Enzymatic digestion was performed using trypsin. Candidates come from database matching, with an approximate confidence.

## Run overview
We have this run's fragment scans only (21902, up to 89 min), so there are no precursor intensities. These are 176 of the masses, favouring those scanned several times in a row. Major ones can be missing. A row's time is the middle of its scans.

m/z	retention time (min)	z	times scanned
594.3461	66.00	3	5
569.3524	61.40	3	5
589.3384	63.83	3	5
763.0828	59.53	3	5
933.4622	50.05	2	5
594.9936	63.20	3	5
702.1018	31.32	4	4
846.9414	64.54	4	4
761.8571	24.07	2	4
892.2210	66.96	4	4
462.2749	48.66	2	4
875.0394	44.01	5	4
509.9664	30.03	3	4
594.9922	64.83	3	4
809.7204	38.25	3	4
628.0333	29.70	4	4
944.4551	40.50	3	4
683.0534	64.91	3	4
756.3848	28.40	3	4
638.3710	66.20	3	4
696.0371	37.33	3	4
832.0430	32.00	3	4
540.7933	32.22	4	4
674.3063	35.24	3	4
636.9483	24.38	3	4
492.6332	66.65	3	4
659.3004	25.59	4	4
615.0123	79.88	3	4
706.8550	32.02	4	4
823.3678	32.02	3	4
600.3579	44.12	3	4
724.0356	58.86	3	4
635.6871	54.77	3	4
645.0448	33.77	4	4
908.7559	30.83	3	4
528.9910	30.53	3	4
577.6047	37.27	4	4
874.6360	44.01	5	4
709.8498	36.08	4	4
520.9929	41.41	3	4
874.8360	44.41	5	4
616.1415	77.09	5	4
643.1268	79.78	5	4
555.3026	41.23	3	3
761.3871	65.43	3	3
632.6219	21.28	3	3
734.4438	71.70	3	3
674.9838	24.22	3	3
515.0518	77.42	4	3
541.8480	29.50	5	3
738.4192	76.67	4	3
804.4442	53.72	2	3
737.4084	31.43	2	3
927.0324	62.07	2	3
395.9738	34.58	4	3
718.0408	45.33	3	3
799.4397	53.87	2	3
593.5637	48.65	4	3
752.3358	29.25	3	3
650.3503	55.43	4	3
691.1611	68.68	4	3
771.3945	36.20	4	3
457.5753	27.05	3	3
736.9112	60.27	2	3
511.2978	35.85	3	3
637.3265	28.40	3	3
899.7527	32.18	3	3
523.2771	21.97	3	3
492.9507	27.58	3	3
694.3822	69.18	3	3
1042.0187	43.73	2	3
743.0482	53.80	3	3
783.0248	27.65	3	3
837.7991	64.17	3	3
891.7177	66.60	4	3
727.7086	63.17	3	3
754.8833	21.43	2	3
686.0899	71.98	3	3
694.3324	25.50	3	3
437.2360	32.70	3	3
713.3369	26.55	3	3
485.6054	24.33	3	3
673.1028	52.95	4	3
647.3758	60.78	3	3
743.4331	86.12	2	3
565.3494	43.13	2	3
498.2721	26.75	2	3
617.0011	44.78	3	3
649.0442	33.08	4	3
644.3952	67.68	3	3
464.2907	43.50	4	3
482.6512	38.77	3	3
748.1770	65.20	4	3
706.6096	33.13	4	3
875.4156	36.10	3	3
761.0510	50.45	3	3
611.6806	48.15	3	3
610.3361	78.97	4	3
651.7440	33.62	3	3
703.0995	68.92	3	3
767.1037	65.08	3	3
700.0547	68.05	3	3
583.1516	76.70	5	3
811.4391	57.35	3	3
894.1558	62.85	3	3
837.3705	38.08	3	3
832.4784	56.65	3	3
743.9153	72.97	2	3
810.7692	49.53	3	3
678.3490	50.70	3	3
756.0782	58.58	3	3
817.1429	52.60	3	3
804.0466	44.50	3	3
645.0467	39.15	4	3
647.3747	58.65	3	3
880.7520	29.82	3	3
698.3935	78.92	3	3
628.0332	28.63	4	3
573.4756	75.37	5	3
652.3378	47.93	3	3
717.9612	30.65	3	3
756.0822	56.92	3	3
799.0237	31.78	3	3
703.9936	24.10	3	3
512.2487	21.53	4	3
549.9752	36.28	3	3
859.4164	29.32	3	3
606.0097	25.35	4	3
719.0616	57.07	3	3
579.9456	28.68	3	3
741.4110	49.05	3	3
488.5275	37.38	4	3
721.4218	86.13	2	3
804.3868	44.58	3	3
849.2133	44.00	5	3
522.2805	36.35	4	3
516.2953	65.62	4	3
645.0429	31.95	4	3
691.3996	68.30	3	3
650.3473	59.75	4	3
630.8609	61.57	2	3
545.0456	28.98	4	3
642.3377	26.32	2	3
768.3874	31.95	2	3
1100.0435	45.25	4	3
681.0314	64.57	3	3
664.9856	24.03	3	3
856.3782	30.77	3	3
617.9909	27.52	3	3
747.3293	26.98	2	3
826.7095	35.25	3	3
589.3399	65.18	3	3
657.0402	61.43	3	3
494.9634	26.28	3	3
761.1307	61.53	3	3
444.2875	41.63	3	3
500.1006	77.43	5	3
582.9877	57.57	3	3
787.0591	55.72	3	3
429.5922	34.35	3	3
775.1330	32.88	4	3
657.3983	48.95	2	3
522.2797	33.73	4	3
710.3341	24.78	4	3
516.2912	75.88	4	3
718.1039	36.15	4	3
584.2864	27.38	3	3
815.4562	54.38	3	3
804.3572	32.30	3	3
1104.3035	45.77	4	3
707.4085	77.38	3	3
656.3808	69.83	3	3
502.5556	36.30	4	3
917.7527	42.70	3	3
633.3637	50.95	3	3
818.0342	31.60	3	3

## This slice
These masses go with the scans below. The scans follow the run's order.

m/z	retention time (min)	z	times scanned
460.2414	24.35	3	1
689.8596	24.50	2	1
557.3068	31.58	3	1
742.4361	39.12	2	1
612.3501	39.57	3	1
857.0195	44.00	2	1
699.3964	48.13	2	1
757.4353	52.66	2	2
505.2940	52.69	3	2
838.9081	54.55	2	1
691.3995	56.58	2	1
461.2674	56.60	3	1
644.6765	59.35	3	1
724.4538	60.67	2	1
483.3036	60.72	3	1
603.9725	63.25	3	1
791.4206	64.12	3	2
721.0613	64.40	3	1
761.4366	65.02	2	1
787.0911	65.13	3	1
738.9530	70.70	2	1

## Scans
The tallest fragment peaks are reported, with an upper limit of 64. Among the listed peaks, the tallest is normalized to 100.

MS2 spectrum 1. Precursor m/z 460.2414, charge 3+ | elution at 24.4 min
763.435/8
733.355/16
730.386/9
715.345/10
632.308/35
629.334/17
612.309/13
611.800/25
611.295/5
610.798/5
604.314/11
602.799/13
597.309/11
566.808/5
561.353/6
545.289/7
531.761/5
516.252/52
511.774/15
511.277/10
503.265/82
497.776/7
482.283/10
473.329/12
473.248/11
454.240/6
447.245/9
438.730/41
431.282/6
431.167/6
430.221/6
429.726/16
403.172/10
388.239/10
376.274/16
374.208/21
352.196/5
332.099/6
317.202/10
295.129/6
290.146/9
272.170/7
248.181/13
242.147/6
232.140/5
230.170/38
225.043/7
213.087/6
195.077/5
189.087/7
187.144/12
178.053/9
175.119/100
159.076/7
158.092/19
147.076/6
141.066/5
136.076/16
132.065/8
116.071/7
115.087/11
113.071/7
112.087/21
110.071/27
Sequence: (tmt)-SADETLSRDR
Est. probability: 99%
Fragment annotation: 112.087 imm. R-NH3; 158.092 y1-NH3; 175.119 y1; 230.170 whole tag; 290.146 y2; 317.202 b1; 374.208 y6^2+; 388.239 b2; 429.726 y7-H2O^2+; 430.221 y7-NH3^2+; 438.730 y7^2+; 454.240 parent-H2O^3+; 503.265 b3; 516.252 y4-NH3; 531.761 y9^2+; 545.289 b8^2+; 602.799 b9^2+; 604.314 a4; 629.334 y5-NH3; 632.308 b4; 715.345 b5-H2O; 730.386 y6-NH3; 733.355 b5

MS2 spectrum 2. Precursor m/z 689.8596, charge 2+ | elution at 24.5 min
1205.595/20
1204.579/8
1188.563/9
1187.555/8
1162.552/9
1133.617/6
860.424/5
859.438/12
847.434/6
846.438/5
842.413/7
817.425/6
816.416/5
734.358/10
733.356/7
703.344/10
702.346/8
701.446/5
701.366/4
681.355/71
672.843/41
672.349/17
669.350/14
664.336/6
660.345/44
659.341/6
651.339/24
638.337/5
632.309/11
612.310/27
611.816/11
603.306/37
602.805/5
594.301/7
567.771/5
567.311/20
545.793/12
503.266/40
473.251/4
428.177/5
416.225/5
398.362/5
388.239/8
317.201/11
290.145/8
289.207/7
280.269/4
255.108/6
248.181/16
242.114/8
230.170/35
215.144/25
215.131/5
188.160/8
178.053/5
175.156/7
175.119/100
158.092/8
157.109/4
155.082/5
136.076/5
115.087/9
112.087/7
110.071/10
Same neutral mass as scan 1, at another charge and at about the same time. Shared peaks include scan 1's b1, b2, b3, b4, b5, b9^2+, y1 and y2.
Sequence: (tmt)-SADETLSRDR
Est. probability: 99%
Fragment annotation: 112.087 imm. R-NH3; 157.109 y1-H2O; 158.092 y1-NH3; 175.119 y1; 230.170 whole tag; 289.207 a1; 290.145 y2; 317.201 b1; 388.239 b2; 503.266 b3; 602.805 b9^2+; 632.309 b4; 733.356 b5; 846.438 b6

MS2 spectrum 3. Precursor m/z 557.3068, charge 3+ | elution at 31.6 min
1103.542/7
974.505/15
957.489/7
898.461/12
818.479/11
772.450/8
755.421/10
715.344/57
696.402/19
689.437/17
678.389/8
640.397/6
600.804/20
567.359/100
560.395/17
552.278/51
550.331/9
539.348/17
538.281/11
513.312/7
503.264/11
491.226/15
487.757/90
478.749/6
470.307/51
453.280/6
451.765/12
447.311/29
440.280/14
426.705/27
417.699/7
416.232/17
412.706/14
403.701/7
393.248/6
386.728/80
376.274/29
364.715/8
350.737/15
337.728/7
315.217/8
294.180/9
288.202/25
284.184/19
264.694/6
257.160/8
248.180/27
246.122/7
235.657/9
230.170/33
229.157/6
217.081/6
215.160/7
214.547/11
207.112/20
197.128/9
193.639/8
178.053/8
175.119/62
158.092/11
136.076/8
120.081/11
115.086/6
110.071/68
Sequence: (tmt)-RAVTDSDEPPVVR
Est. probability: 99%
Fragment annotation: 158.092 y1-NH3; 175.119 y1; 193.639 b1^2+; 197.128 PV internal; 217.081 TD internal; 229.157 b2^2+; 230.170 whole tag; 235.657 y4^2+; 257.160 y2-NH3; 284.184 y5^2+; 294.180 PPV internal; 386.728 b5^2+; 393.248 PPVV internal; 440.280 b2-NH3; 453.280 y4-NH3; 470.307 y4; 478.749 b7-H2O^2+; 487.757 b7^2+; 539.348 b3-NH3; 550.331 y5-NH3; 552.278 b8^2+; 567.359 y5; 600.804 b9^2+; 640.397 b4-NH3; 678.389 y6-H2O; 696.402 y6; 755.421 b5-NH3; 772.450 b5; 898.461 y8; 957.489 b7-NH3; 974.505 b7; 1103.542 b8

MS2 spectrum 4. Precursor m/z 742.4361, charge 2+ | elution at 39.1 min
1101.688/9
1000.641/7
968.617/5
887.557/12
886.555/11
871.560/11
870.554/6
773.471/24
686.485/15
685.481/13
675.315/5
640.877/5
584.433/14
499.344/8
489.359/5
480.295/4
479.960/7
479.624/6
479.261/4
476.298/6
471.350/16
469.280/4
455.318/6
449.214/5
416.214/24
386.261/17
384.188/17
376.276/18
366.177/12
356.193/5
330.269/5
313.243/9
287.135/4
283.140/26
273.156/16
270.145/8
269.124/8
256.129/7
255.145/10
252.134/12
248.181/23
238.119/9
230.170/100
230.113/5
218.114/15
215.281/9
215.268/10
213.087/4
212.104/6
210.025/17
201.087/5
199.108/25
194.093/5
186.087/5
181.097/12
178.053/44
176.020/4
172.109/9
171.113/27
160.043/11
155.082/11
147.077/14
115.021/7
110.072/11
Sequence: TPGQTLLK(tmt)PTAQ
Est. probability: 99%
Fragment annotation: 147.077 y1; 171.113 a2; 181.097 b2-H2O; 199.108 b2; 201.087 y2-NH3; 218.114 y2; 230.170 whole tag; 238.119 b3-H2O; 252.134 PTA-H2O internal; 256.129 b3; 269.124 GQT-H2O internal; 270.145 PTA internal; 283.140 PGQ internal; 287.135 GQT internal; 356.193 a4; 366.177 b4-H2O; 384.188 b4; 416.214 y4; 584.433 LLK(tmt) internal; 685.481 TLLK(tmt) internal; 773.471 y5; 886.555 y6

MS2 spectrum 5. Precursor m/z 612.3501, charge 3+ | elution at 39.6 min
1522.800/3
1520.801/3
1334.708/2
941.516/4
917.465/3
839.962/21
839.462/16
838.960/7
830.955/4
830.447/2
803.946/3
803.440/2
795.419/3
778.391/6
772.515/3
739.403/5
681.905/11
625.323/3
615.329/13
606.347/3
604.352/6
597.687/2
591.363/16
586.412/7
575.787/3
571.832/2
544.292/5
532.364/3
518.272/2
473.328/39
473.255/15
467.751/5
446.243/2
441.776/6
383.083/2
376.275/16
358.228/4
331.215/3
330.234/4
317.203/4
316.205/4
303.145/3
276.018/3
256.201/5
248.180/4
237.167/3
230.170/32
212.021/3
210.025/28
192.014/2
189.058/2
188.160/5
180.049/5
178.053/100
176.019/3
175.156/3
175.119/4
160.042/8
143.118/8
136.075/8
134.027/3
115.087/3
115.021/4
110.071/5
Sequence: (tmt)-QDAAYRESVLPK(tmt)
Est. probability: 99%
Fragment annotation: 136.075 imm. Y; 230.170 whole tag; 237.167 y2^2+; 330.234 a1; 358.228 b1; 376.275 y1; 467.751 b6^2+; 473.255 b2; 473.328 y2; 544.292 b3; 575.787 b8^2+; 586.412 y3; 606.347 parent-H2O^3+; 615.329 b4; 625.323 b9^2+; 681.905 y10^2+; 772.515 y5; 778.391 b5; 917.465 b6-NH3

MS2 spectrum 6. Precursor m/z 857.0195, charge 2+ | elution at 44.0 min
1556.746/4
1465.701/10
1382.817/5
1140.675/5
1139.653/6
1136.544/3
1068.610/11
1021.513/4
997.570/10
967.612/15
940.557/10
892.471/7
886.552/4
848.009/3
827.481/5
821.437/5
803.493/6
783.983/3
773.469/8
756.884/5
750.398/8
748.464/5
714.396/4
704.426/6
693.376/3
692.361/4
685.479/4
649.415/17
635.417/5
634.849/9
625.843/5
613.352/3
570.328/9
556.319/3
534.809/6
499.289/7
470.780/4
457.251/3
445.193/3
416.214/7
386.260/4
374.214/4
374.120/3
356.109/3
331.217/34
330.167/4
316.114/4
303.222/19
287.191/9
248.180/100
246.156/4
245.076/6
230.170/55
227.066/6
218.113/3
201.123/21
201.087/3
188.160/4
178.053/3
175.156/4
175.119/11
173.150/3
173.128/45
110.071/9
Against scan 4, the neutral mass is about 229.17 Da heavier. Recurring here: that scan's y2, y4, y5 and y6. Moved by the same mass: scan 4's b4 to 613.352.
Sequence: (tmt)-TPGQTLLK(tmt)PTAQ
Est. probability: 99%
Fragment annotation: 201.087 y2-NH3; 218.113 y2; 230.170 whole tag; 303.222 a1; 331.217 b1; 416.214 y4; 613.352 b4; 649.415 b8^2+; 685.479 TLLK(tmt) internal; 714.396 b5; 748.464 b10^2+; 773.469 y5; 783.983 b11^2+; 827.481 b6; 848.009 parent-H2O^2+; 886.552 y6; 940.557 b7; 1382.817 y11

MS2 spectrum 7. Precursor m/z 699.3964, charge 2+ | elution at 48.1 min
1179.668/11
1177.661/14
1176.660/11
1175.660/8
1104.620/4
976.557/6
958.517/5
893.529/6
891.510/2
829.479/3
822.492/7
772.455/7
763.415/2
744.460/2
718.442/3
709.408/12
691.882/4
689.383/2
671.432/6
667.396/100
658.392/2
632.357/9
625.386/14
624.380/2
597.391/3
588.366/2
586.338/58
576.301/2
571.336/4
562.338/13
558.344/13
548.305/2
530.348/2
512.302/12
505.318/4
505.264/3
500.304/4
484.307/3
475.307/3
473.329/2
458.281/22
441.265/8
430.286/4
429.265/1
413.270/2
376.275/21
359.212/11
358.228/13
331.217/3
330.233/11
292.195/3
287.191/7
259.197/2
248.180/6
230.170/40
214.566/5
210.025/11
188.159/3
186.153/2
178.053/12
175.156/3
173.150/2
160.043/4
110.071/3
Sequence: (tmt)-GAM(ox)ALFGEK(tmt)
Est. probability: 99%
Fragment annotation: 230.170 whole tag; 259.197 a1; 287.191 b1; 330.233 a2; 358.228 b2; 376.275 y1; 441.265 b3-CH4SO; 505.264 b3; 505.318 y2; 512.302 b4-CH4SO; 548.305 a4; 562.338 y3; 576.301 b4; 625.386 b5-CH4SO; 667.396 parent-CH4SO^2+; 689.383 b5; 709.408 y4; 772.455 b6-CH4SO; 822.492 y5; 829.479 b7-CH4SO; 893.529 y6; 958.517 b8-CH4SO

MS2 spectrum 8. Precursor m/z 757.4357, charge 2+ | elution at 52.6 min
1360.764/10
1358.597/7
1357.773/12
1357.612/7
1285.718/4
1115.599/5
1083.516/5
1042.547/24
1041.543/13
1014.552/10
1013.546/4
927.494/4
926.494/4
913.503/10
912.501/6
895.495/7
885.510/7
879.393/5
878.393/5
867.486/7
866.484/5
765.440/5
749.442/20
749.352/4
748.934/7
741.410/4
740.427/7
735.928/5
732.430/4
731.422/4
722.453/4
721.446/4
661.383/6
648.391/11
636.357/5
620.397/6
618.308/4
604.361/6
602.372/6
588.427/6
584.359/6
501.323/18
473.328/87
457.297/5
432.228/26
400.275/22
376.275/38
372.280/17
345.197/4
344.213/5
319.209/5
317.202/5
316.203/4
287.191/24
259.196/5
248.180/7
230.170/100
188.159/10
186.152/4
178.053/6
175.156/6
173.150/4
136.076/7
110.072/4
Sequence: (tmt)-GLTFTYEPK(tmt)
Est. probability: 99%
Fragment annotation: 136.076 imm. Y; 230.170 whole tag; 259.196 a1; 287.191 b1; 372.280 a2; 376.275 y1; 400.275 b2; 473.328 y2; 501.323 b3; 584.359 y3-H2O; 602.372 y3; 620.397 a4; 648.391 b4; 721.446 a5; 731.422 b5-H2O; 749.442 b5; 765.440 y4; 866.484 y5; 912.501 b6; 1013.546 y6; 1041.543 b7

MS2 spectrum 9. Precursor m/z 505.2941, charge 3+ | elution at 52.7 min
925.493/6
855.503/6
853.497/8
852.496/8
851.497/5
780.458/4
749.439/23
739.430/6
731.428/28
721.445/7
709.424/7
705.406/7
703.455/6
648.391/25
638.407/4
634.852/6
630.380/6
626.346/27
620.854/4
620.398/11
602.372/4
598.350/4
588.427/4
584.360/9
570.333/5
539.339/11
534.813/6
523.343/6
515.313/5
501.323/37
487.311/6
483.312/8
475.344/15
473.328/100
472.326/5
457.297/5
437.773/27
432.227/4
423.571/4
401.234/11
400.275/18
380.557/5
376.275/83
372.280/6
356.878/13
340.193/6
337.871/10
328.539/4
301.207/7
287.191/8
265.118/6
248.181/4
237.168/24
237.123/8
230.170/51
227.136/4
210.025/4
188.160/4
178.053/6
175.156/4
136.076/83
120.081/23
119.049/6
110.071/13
Same neutral mass as scan 8, in a different charge state and at about the same time. Recurring here: scan 8's b1, b2, b3, b4, b5, y1, y2 and y3.
Sequence: (tmt)-GLTFTYEPK(tmt)
Est. probability: 99%
Fragment annotation: 120.081 imm. F; 136.076 imm. Y; 230.170 whole tag; 237.123 TY-CO internal; 237.168 y2^2+; 265.118 TY internal; 287.191 b1; 372.280 a2; 376.275 y1; 400.275 b2; 473.328 y2; 483.312 b3-H2O; 501.323 b3; 584.360 y3-H2O; 602.372 y3; 620.398 a4; 630.380 b4-H2O; 648.391 b4; 721.445 a5; 731.428 b5-H2O; 749.439 b5

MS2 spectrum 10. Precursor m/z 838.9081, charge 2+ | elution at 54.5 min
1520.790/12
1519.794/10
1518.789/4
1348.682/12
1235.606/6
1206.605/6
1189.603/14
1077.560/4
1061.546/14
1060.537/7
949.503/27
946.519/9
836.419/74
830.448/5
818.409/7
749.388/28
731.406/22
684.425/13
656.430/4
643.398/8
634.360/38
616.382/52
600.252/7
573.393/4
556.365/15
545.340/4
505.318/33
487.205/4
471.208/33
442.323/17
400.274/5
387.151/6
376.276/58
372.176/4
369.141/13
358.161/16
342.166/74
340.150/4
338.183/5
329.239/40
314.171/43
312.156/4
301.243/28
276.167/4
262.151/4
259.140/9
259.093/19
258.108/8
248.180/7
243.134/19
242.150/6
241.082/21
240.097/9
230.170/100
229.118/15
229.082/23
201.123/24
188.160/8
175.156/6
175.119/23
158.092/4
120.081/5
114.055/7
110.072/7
Sequence: (ac)-ADLEEQLSDEEK(tmt)
Est. probability: 99%
Fragment annotation: 114.055 b1; 201.123 LS internal; 229.082 b2; 229.118 DL internal; 230.170 whole tag; 240.097 EQ-H2O internal; 241.082 EE-H2O internal; 242.150 QL internal; 243.134 LE internal; 258.108 EQ internal; 259.093 EE internal; 314.171 a3; 340.150 DLE-H2O internal; 342.166 b3; 358.161 DLE internal; 369.141 EEQ-H2O internal; 372.176 LEE internal; 376.276 y1; 387.151 EEQ internal; 471.208 b4; 487.205 DLEE internal; 505.318 y2; 600.252 b5; 634.360 y3; 749.388 y4; 818.409 y5-H2O; 836.419 y5; 949.503 y6; 1060.537 y7-NH3; 1077.560 y7; 1206.605 y8

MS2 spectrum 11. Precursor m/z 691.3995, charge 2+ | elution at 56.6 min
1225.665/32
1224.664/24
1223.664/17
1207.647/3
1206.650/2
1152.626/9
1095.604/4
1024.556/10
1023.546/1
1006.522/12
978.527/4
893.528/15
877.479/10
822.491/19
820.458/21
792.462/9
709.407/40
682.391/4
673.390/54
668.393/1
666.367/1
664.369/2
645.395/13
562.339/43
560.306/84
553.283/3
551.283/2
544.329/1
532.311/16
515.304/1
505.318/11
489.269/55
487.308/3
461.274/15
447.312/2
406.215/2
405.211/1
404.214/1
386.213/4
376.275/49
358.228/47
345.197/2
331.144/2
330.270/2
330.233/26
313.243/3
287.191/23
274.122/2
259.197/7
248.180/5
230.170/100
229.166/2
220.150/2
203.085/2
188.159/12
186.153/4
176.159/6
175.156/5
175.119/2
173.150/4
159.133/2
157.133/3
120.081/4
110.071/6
Relative to scan 7, this peptide measures about 15.99 Da lighter. Shared peaks include scan 7's b1, b2, y1, y2, y3, y4, y5 and y6. Shifted by that mass: that scan's b3 to 489.269, b4 to 560.306, b5 to 673.390.
Sequence: (tmt)-GAMALFGEK(tmt)
Est. probability: 99%
Fragment annotation: 120.081 imm. F; 203.085 AM internal; 230.170 whole tag; 259.197 a1; 274.122 AMA internal; 287.191 b1; 330.233 a2; 358.228 b2; 376.275 y1; 461.274 a3; 487.308 y2-H2O; 489.269 b3; 505.318 y2; 532.311 a4; 544.329 y3-H2O; 560.306 b4; 562.339 y3; 645.395 a5; 673.390 b5; 682.391 parent-H2O^2+; 709.407 y4; 792.462 a6; 820.458 b6; 822.491 y5; 877.479 b7; 893.528 y6; 978.527 a8; 1006.522 b8; 1095.604 y8

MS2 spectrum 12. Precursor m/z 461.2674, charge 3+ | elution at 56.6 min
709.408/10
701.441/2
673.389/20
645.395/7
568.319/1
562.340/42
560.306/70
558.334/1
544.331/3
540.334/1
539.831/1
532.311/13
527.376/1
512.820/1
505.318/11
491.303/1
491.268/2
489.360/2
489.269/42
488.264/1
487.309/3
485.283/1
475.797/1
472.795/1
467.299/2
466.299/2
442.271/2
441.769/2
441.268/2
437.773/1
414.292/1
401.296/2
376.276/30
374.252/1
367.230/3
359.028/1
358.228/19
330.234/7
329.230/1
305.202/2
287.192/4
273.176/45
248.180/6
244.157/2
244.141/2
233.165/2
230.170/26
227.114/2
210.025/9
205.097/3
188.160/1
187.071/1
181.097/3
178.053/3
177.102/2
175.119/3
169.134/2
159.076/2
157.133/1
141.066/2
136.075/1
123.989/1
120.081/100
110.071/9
The same neutral mass as scan 11, at another charge and at about the same time. The peaks in common include scan 11's b2, b3, b4, b5, y1, y2, y3 and y4.
Sequence: (tmt)-GAMALFGEK(tmt)
Est. probability: 99%
Fragment annotation: 120.081 imm. F; 159.076 GE-CO internal; 177.102 FG-CO internal; 187.071 GE internal; 205.097 FG internal; 230.170 whole tag; 244.157 y2-H2O^2+; 287.192 b1; 330.234 a2; 358.228 b2; 376.276 y1; 487.309 y2-H2O; 489.269 b3; 505.318 y2; 532.311 a4; 544.331 y3-H2O; 560.306 b4; 562.340 y3; 645.395 a5; 673.389 b5; 709.408 y4

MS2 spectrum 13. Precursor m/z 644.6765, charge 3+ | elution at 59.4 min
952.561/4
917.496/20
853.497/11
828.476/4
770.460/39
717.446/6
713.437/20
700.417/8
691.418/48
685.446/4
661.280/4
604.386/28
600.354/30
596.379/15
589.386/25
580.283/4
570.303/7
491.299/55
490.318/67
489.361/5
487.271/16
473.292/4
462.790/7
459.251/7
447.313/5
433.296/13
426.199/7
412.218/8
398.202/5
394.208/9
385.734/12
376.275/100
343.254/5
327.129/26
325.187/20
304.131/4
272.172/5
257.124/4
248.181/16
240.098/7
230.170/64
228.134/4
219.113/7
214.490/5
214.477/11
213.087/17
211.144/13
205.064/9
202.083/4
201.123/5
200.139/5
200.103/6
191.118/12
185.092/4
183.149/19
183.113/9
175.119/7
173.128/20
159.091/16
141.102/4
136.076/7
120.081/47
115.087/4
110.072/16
Sequence: FAPLNSWPDNVSLDK(tmt)
Est. probability: 70%
Lower-ranked matches: none of these, 30%
Fragment annotation: 120.081 imm. F; 159.091 imm. W; 191.118 a2; 219.113 b2; 230.170 whole tag; 325.187 PLN internal; 327.129 PDN internal; 376.275 y1; 412.218 PLNS internal; 426.199 PDNV internal; 473.292 y2-H2O; 491.299 y2; 604.386 y3; 691.418 y4

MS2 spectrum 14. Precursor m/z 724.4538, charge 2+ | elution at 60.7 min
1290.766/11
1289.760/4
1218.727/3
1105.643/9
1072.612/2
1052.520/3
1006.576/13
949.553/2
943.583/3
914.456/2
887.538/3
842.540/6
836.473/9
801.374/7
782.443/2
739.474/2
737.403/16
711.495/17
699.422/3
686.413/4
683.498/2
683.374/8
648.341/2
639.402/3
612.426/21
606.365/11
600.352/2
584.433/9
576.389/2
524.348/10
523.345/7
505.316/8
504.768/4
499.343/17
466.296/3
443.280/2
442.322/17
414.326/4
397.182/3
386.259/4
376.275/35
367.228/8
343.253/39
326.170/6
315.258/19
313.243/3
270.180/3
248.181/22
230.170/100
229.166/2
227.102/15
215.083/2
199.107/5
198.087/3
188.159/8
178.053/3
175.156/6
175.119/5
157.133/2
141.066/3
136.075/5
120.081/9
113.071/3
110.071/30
Sequence: (tmt)-LVGLVMTEK(tmt)
Est. probability: 99%
Fragment annotation: 230.170 whole tag; 270.180 VGL internal; 315.258 a1; 343.253 b1; 376.275 y1; 414.326 a2; 442.322 b2; 499.343 b3; 505.316 y2; 584.433 a4; 606.365 y3; 612.426 b4; 683.498 a5; 711.495 b5; 737.403 y4; 836.473 y5; 842.540 b6; 943.583 b7; 949.553 y6; 1006.576 y7; 1105.643 y8

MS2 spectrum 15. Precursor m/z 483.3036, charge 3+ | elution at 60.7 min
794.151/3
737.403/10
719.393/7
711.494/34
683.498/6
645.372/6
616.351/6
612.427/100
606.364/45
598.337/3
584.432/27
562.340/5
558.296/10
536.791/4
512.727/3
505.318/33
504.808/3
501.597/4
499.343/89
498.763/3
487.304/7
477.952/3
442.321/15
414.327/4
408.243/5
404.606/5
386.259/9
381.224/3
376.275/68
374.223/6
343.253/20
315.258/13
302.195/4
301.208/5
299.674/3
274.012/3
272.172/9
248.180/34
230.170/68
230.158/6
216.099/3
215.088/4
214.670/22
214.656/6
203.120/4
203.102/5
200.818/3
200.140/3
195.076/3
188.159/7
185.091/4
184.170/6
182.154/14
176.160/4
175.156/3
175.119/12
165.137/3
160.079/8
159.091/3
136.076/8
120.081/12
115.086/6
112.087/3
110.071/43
Same neutral mass as scan 14, at another charge and at about the same time. The peaks in common include that scan's b2, b3, b4, b5, y1, y2, y3 and y4.
Sequence: (tmt)-LVGLVMTEK(tmt)
Est. probability: 99%
Fragment annotation: 230.170 whole tag; 315.258 a1; 343.253 b1; 376.275 y1; 414.327 a2; 442.321 b2; 487.304 y2-H2O; 499.343 b3; 505.318 y2; 584.432 a4; 606.364 y3; 612.427 b4; 683.498 a5; 711.494 b5; 719.393 y4-H2O; 737.403 y4

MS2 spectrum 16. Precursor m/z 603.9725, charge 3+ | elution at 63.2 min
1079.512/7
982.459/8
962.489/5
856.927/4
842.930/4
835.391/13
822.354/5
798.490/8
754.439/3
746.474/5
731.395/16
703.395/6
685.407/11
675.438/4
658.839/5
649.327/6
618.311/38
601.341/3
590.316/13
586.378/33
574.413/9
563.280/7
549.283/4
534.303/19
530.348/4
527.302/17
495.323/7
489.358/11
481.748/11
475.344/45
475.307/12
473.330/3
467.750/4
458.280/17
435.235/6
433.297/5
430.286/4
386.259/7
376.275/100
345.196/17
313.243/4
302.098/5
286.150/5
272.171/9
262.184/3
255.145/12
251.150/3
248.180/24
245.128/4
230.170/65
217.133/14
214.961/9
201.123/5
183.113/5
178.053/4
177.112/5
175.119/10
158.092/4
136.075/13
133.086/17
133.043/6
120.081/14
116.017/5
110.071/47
Sequence: (tmt)-DLC(cam)LPFGEDVYPR
Est. probability: 99%
Fragment annotation: 120.081 imm. F; 133.043 imm. C(cam); 136.075 imm. Y; 158.092 y1-NH3; 175.119 y1; 230.170 whole tag; 255.145 y2-NH3; 272.171 y2; 302.098 GED internal; 345.196 b1; 430.286 a2; 435.235 y3; 458.280 b2; 534.303 y4; 590.316 a3; 618.311 b3; 649.327 y5; 703.395 a4; 731.395 b4; 835.391 y7; 982.459 y8; 1079.512 y9

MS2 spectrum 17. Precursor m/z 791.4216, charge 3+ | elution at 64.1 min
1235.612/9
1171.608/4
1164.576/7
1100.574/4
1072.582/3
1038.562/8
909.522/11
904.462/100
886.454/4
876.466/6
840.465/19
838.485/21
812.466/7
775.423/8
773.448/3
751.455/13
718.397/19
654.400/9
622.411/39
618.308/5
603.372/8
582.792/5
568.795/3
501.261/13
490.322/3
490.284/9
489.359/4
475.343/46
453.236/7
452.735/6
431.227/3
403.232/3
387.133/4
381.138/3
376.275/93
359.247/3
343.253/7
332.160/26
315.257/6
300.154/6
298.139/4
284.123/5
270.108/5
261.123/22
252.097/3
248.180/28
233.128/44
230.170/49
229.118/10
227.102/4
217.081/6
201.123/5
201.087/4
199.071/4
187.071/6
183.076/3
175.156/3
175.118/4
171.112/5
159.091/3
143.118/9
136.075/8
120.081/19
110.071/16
Sequence: (tmt)-IM(ox)LDGEPYAVEASEFVK(tmt)
Est. probability: 99%
Fragment annotation: 120.081 imm. F; 136.075 imm. Y; 143.118 AV-CO internal; 171.112 AV internal; 183.076 EA-H2O internal; 187.071 GE internal; 199.071 SE-H2O internal; 201.087 EA internal; 201.123 LD-CO internal; 217.081 SE internal; 227.102 EP internal; 229.118 LD internal; 230.170 whole tag; 233.128 PY-CO internal; 261.123 PY internal; 284.123 GEP internal; 300.154 AVE internal; 315.257 a1; 332.160 PYA internal; 343.253 b1; 359.247 y1-NH3; 376.275 y1; 431.227 PYAV internal; 475.343 y2; 490.284 b2; 603.372 b3; 622.411 y3; 654.400 b4-CH4SO; 718.397 b4; 751.455 y4; 775.423 b5; 838.485 y5; 840.465 b6-CH4SO; 876.466 a6; 886.454 b6-H2O; 904.462 b6; 909.522 y6; 1038.562 y7; 1100.574 b8-CH4SO; 1164.576 b8; 1235.612 b9

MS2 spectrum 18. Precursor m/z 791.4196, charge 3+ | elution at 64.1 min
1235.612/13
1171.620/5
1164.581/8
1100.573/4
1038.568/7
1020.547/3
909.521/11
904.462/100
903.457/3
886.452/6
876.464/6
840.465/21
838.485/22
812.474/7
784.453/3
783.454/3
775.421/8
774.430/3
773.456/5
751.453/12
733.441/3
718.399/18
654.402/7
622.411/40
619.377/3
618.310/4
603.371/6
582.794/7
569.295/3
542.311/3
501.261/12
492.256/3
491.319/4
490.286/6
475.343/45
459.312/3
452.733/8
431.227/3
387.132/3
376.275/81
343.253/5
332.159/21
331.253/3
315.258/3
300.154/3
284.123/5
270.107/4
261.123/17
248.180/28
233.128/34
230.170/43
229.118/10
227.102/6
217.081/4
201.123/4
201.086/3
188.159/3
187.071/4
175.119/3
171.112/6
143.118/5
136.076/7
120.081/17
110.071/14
The same precursor as scan 17 and at about the same time. Shared peaks include that scan's b9, y1, y2, y3, y4, y5, y6 and y7.
Sequence: (tmt)-IM(ox)LDGEPYAVEASEFVK(tmt)
Est. probability: 99%
Fragment annotation: 120.081 imm. F; 136.076 imm. Y; 143.118 AV-CO internal; 171.112 AV internal; 187.071 GE internal; 201.086 EA internal; 201.123 LD-CO internal; 217.081 SE internal; 227.102 EP internal; 229.118 LD internal; 230.170 whole tag; 233.128 PY-CO internal; 261.123 PY internal; 284.123 GEP internal; 300.154 AVE internal; 315.258 a1; 332.159 PYA internal; 343.253 b1; 376.275 y1; 431.227 PYAV internal; 475.343 y2; 490.286 b2; 603.371 b3; 622.411 y3; 654.402 b4-CH4SO; 718.399 b4; 733.441 y4-H2O; 751.453 y4; 775.421 b5; 838.485 y5; 840.465 b6-CH4SO; 876.464 a6; 886.452 b6-H2O; 904.462 b6; 909.521 y6; 1020.547 y7-H2O; 1038.568 y7; 1100.573 b8-CH4SO; 1164.581 b8; 1171.620 b9-CH4SO; 1235.612 b9

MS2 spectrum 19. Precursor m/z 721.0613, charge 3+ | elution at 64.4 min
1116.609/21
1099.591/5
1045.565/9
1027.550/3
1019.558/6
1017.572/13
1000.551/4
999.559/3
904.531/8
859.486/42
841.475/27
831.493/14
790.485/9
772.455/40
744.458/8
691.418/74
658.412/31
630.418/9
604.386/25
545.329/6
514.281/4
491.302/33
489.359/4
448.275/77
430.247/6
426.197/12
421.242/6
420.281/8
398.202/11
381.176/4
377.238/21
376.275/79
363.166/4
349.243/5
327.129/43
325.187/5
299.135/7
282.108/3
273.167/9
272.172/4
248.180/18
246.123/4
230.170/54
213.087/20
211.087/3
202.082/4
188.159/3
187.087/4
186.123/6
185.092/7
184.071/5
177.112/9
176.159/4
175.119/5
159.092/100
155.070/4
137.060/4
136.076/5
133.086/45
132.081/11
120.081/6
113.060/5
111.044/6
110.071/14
Sequence: (tmt)-FAPLNSWPDNVSLDK(tmt)
Est. probability: 99%
Fragment annotation: 120.081 imm. F; 159.092 imm. W; 184.071 NS-H2O internal; 185.092 PD-CO internal; 202.082 NS internal; 213.087 PD internal; 230.170 whole tag; 325.187 PLN internal; 327.129 PDN internal; 349.243 a1; 376.275 y1; 377.238 b1; 420.281 a2; 426.197 PDNV internal; 448.275 b2; 491.302 y2; 545.329 b3; 604.386 y3; 630.418 a4; 658.412 b4; 691.418 y4; 744.458 a5; 772.455 b5; 790.485 y5; 831.493 a6; 841.475 b6-H2O; 859.486 b6; 904.531 y6; 1017.572 a7; 1019.558 y7; 1027.550 b7-H2O; 1045.565 b7; 1099.591 y8-NH3; 1116.609 y8

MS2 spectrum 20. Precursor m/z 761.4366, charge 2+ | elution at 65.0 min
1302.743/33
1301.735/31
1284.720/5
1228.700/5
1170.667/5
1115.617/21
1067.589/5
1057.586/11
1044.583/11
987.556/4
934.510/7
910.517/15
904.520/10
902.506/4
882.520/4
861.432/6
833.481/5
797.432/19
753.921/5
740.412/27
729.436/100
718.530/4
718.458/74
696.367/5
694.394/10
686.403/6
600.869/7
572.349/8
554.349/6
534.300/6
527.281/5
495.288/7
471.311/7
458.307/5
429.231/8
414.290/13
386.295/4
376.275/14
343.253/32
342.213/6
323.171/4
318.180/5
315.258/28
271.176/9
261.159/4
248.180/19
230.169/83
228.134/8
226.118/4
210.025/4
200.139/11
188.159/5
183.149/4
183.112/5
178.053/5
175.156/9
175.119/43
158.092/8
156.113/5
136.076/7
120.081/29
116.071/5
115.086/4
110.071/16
Sequence: (tmt)-LAGM(ox)ADGLFLLR
Est. probability: 99%
Fragment annotation: 120.081 imm. F; 158.092 y1-NH3; 175.119 y1; 230.169 whole tag; 271.176 y2-NH3; 315.258 a1; 318.180 GLF internal; 343.253 b1; 386.295 a2; 414.290 b2; 471.311 b3; 554.349 b4-CH4SO; 718.458 y6; 729.436 parent-CH4SO^2+; 740.412 b6-CH4SO; 797.432 b7-CH4SO; 833.481 y7; 861.432 b7; 904.520 y8; 910.517 b8-CH4SO; 987.556 y9-CH4SO; 1044.583 y10-CH4SO; 1057.586 b9-CH4SO; 1115.617 y11-CH4SO; 1170.667 b10-CH4SO

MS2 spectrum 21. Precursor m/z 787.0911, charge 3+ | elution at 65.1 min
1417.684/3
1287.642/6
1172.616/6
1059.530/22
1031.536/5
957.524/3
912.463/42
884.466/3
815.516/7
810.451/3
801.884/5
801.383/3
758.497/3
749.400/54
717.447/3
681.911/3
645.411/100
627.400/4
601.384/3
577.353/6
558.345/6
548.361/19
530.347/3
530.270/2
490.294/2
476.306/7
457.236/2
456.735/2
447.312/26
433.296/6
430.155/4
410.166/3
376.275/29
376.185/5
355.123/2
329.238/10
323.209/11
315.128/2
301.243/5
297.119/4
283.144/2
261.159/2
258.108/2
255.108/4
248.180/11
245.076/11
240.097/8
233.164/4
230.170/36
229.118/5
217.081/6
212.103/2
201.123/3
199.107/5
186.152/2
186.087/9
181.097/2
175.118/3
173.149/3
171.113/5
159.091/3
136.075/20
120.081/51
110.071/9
Sequence: (tmt)-VFTGDYFLDEQGLPTAK(tmt)
Est. probability: 99%
Fragment annotation: 120.081 imm. F; 136.075 imm. Y; 171.113 GL internal; 181.097 PT-H2O internal; 186.087 QG internal; 199.107 PT internal; 201.123 LD-CO internal; 217.081 DE-CO internal; 229.118 LD internal; 230.170 whole tag; 233.164 FL-CO internal; 240.097 EQ-H2O internal; 245.076 DE internal; 258.108 EQ internal; 261.159 FL internal; 297.119 EQG-H2O internal; 301.243 a1; 315.128 EQG internal; 323.209 y4^2+; 329.238 b1; 376.185 FLD internal; 376.275 y1; 430.155 DEQG internal; 447.312 y2; 476.306 b2; 530.347 y3-H2O; 548.361 y3; 577.353 b3; 627.400 y4-H2O; 645.411 y4; 749.400 b5; 758.497 y5; 815.516 y6; 884.466 a6; 912.463 b6; 1031.536 a7; 1059.530 b7; 1172.616 b8; 1287.642 b9

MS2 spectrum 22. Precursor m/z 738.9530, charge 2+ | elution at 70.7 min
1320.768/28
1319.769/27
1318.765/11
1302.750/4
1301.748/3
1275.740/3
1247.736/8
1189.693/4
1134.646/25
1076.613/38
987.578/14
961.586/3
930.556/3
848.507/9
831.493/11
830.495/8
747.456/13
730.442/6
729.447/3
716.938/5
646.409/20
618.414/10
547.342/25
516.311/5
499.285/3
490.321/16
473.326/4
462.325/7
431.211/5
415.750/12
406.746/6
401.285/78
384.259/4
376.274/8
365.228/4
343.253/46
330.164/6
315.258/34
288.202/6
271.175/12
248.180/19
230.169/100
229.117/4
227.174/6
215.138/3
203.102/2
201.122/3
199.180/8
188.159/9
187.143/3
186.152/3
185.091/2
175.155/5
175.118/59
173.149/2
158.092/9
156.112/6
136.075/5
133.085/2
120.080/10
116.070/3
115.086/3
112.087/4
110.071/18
Sequence: (tmt)-LFGVTTLDIIR
Est. probability: 99%
Fragment annotation: 112.087 imm. R-NH3; 120.080 imm. F; 158.092 y1-NH3; 175.118 y1; 185.091 TT-H2O internal; 187.143 TL-CO internal; 199.180 II-CO internal; 201.122 VT internal; 203.102 TT internal; 215.138 TL internal; 227.174 II internal; 229.117 LD internal; 230.169 whole tag; 271.175 y2-NH3; 288.202 y2; 315.258 a1; 330.164 TLD internal; 343.253 b1; 384.259 y3-NH3; 401.285 y3; 431.211 TTLD internal; 462.325 a2; 490.321 b2; 499.285 y4-NH3; 516.311 y4; 547.342 b3; 618.414 a4; 646.409 b4; 729.447 b5-H2O; 730.442 y6; 747.456 b5; 830.495 b6-H2O; 831.493 y7; 848.507 b6; 930.556 y8; 961.586 b7; 987.578 y9; 1076.613 b8; 1134.646 y10; 1189.693 b9

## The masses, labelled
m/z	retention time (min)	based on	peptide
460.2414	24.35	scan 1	(tmt)-SADETLSRDR
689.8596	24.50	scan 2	(tmt)-SADETLSRDR
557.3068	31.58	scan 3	(tmt)-RAVTDSDEPPVVR
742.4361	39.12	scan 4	TPGQTLLK(tmt)PTAQ
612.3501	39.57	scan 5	(tmt)-QDAAYRESVLPK(tmt)
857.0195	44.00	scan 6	(tmt)-TPGQTLLK(tmt)PTAQ
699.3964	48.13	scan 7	(tmt)-GAM(ox)ALFGEK(tmt)
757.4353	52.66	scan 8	(tmt)-GLTFTYEPK(tmt)
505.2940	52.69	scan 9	(tmt)-GLTFTYEPK(tmt)
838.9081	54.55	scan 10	(ac)-ADLEEQLSDEEK(tmt)
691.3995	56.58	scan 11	(tmt)-GAMALFGEK(tmt)
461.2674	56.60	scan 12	(tmt)-GAMALFGEK(tmt)
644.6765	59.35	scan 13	FAPLNSWPDNVSLDK(tmt) (uncertain)
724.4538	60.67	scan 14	(tmt)-LVGLVMTEK(tmt)
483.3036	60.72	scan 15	(tmt)-LVGLVMTEK(tmt)
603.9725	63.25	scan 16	(tmt)-DLC(cam)LPFGEDVYPR
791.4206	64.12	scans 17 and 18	(tmt)-IM(ox)LDGEPYAVEASEFVK(tmt)
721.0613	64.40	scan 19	(tmt)-FAPLNSWPDNVSLDK(tmt)
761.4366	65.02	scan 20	(tmt)-LAGM(ox)ADGLFLLR
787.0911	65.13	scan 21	(tmt)-VFTGDYFLDEQGLPTAK(tmt)
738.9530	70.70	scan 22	(tmt)-LFGVTTLDIIR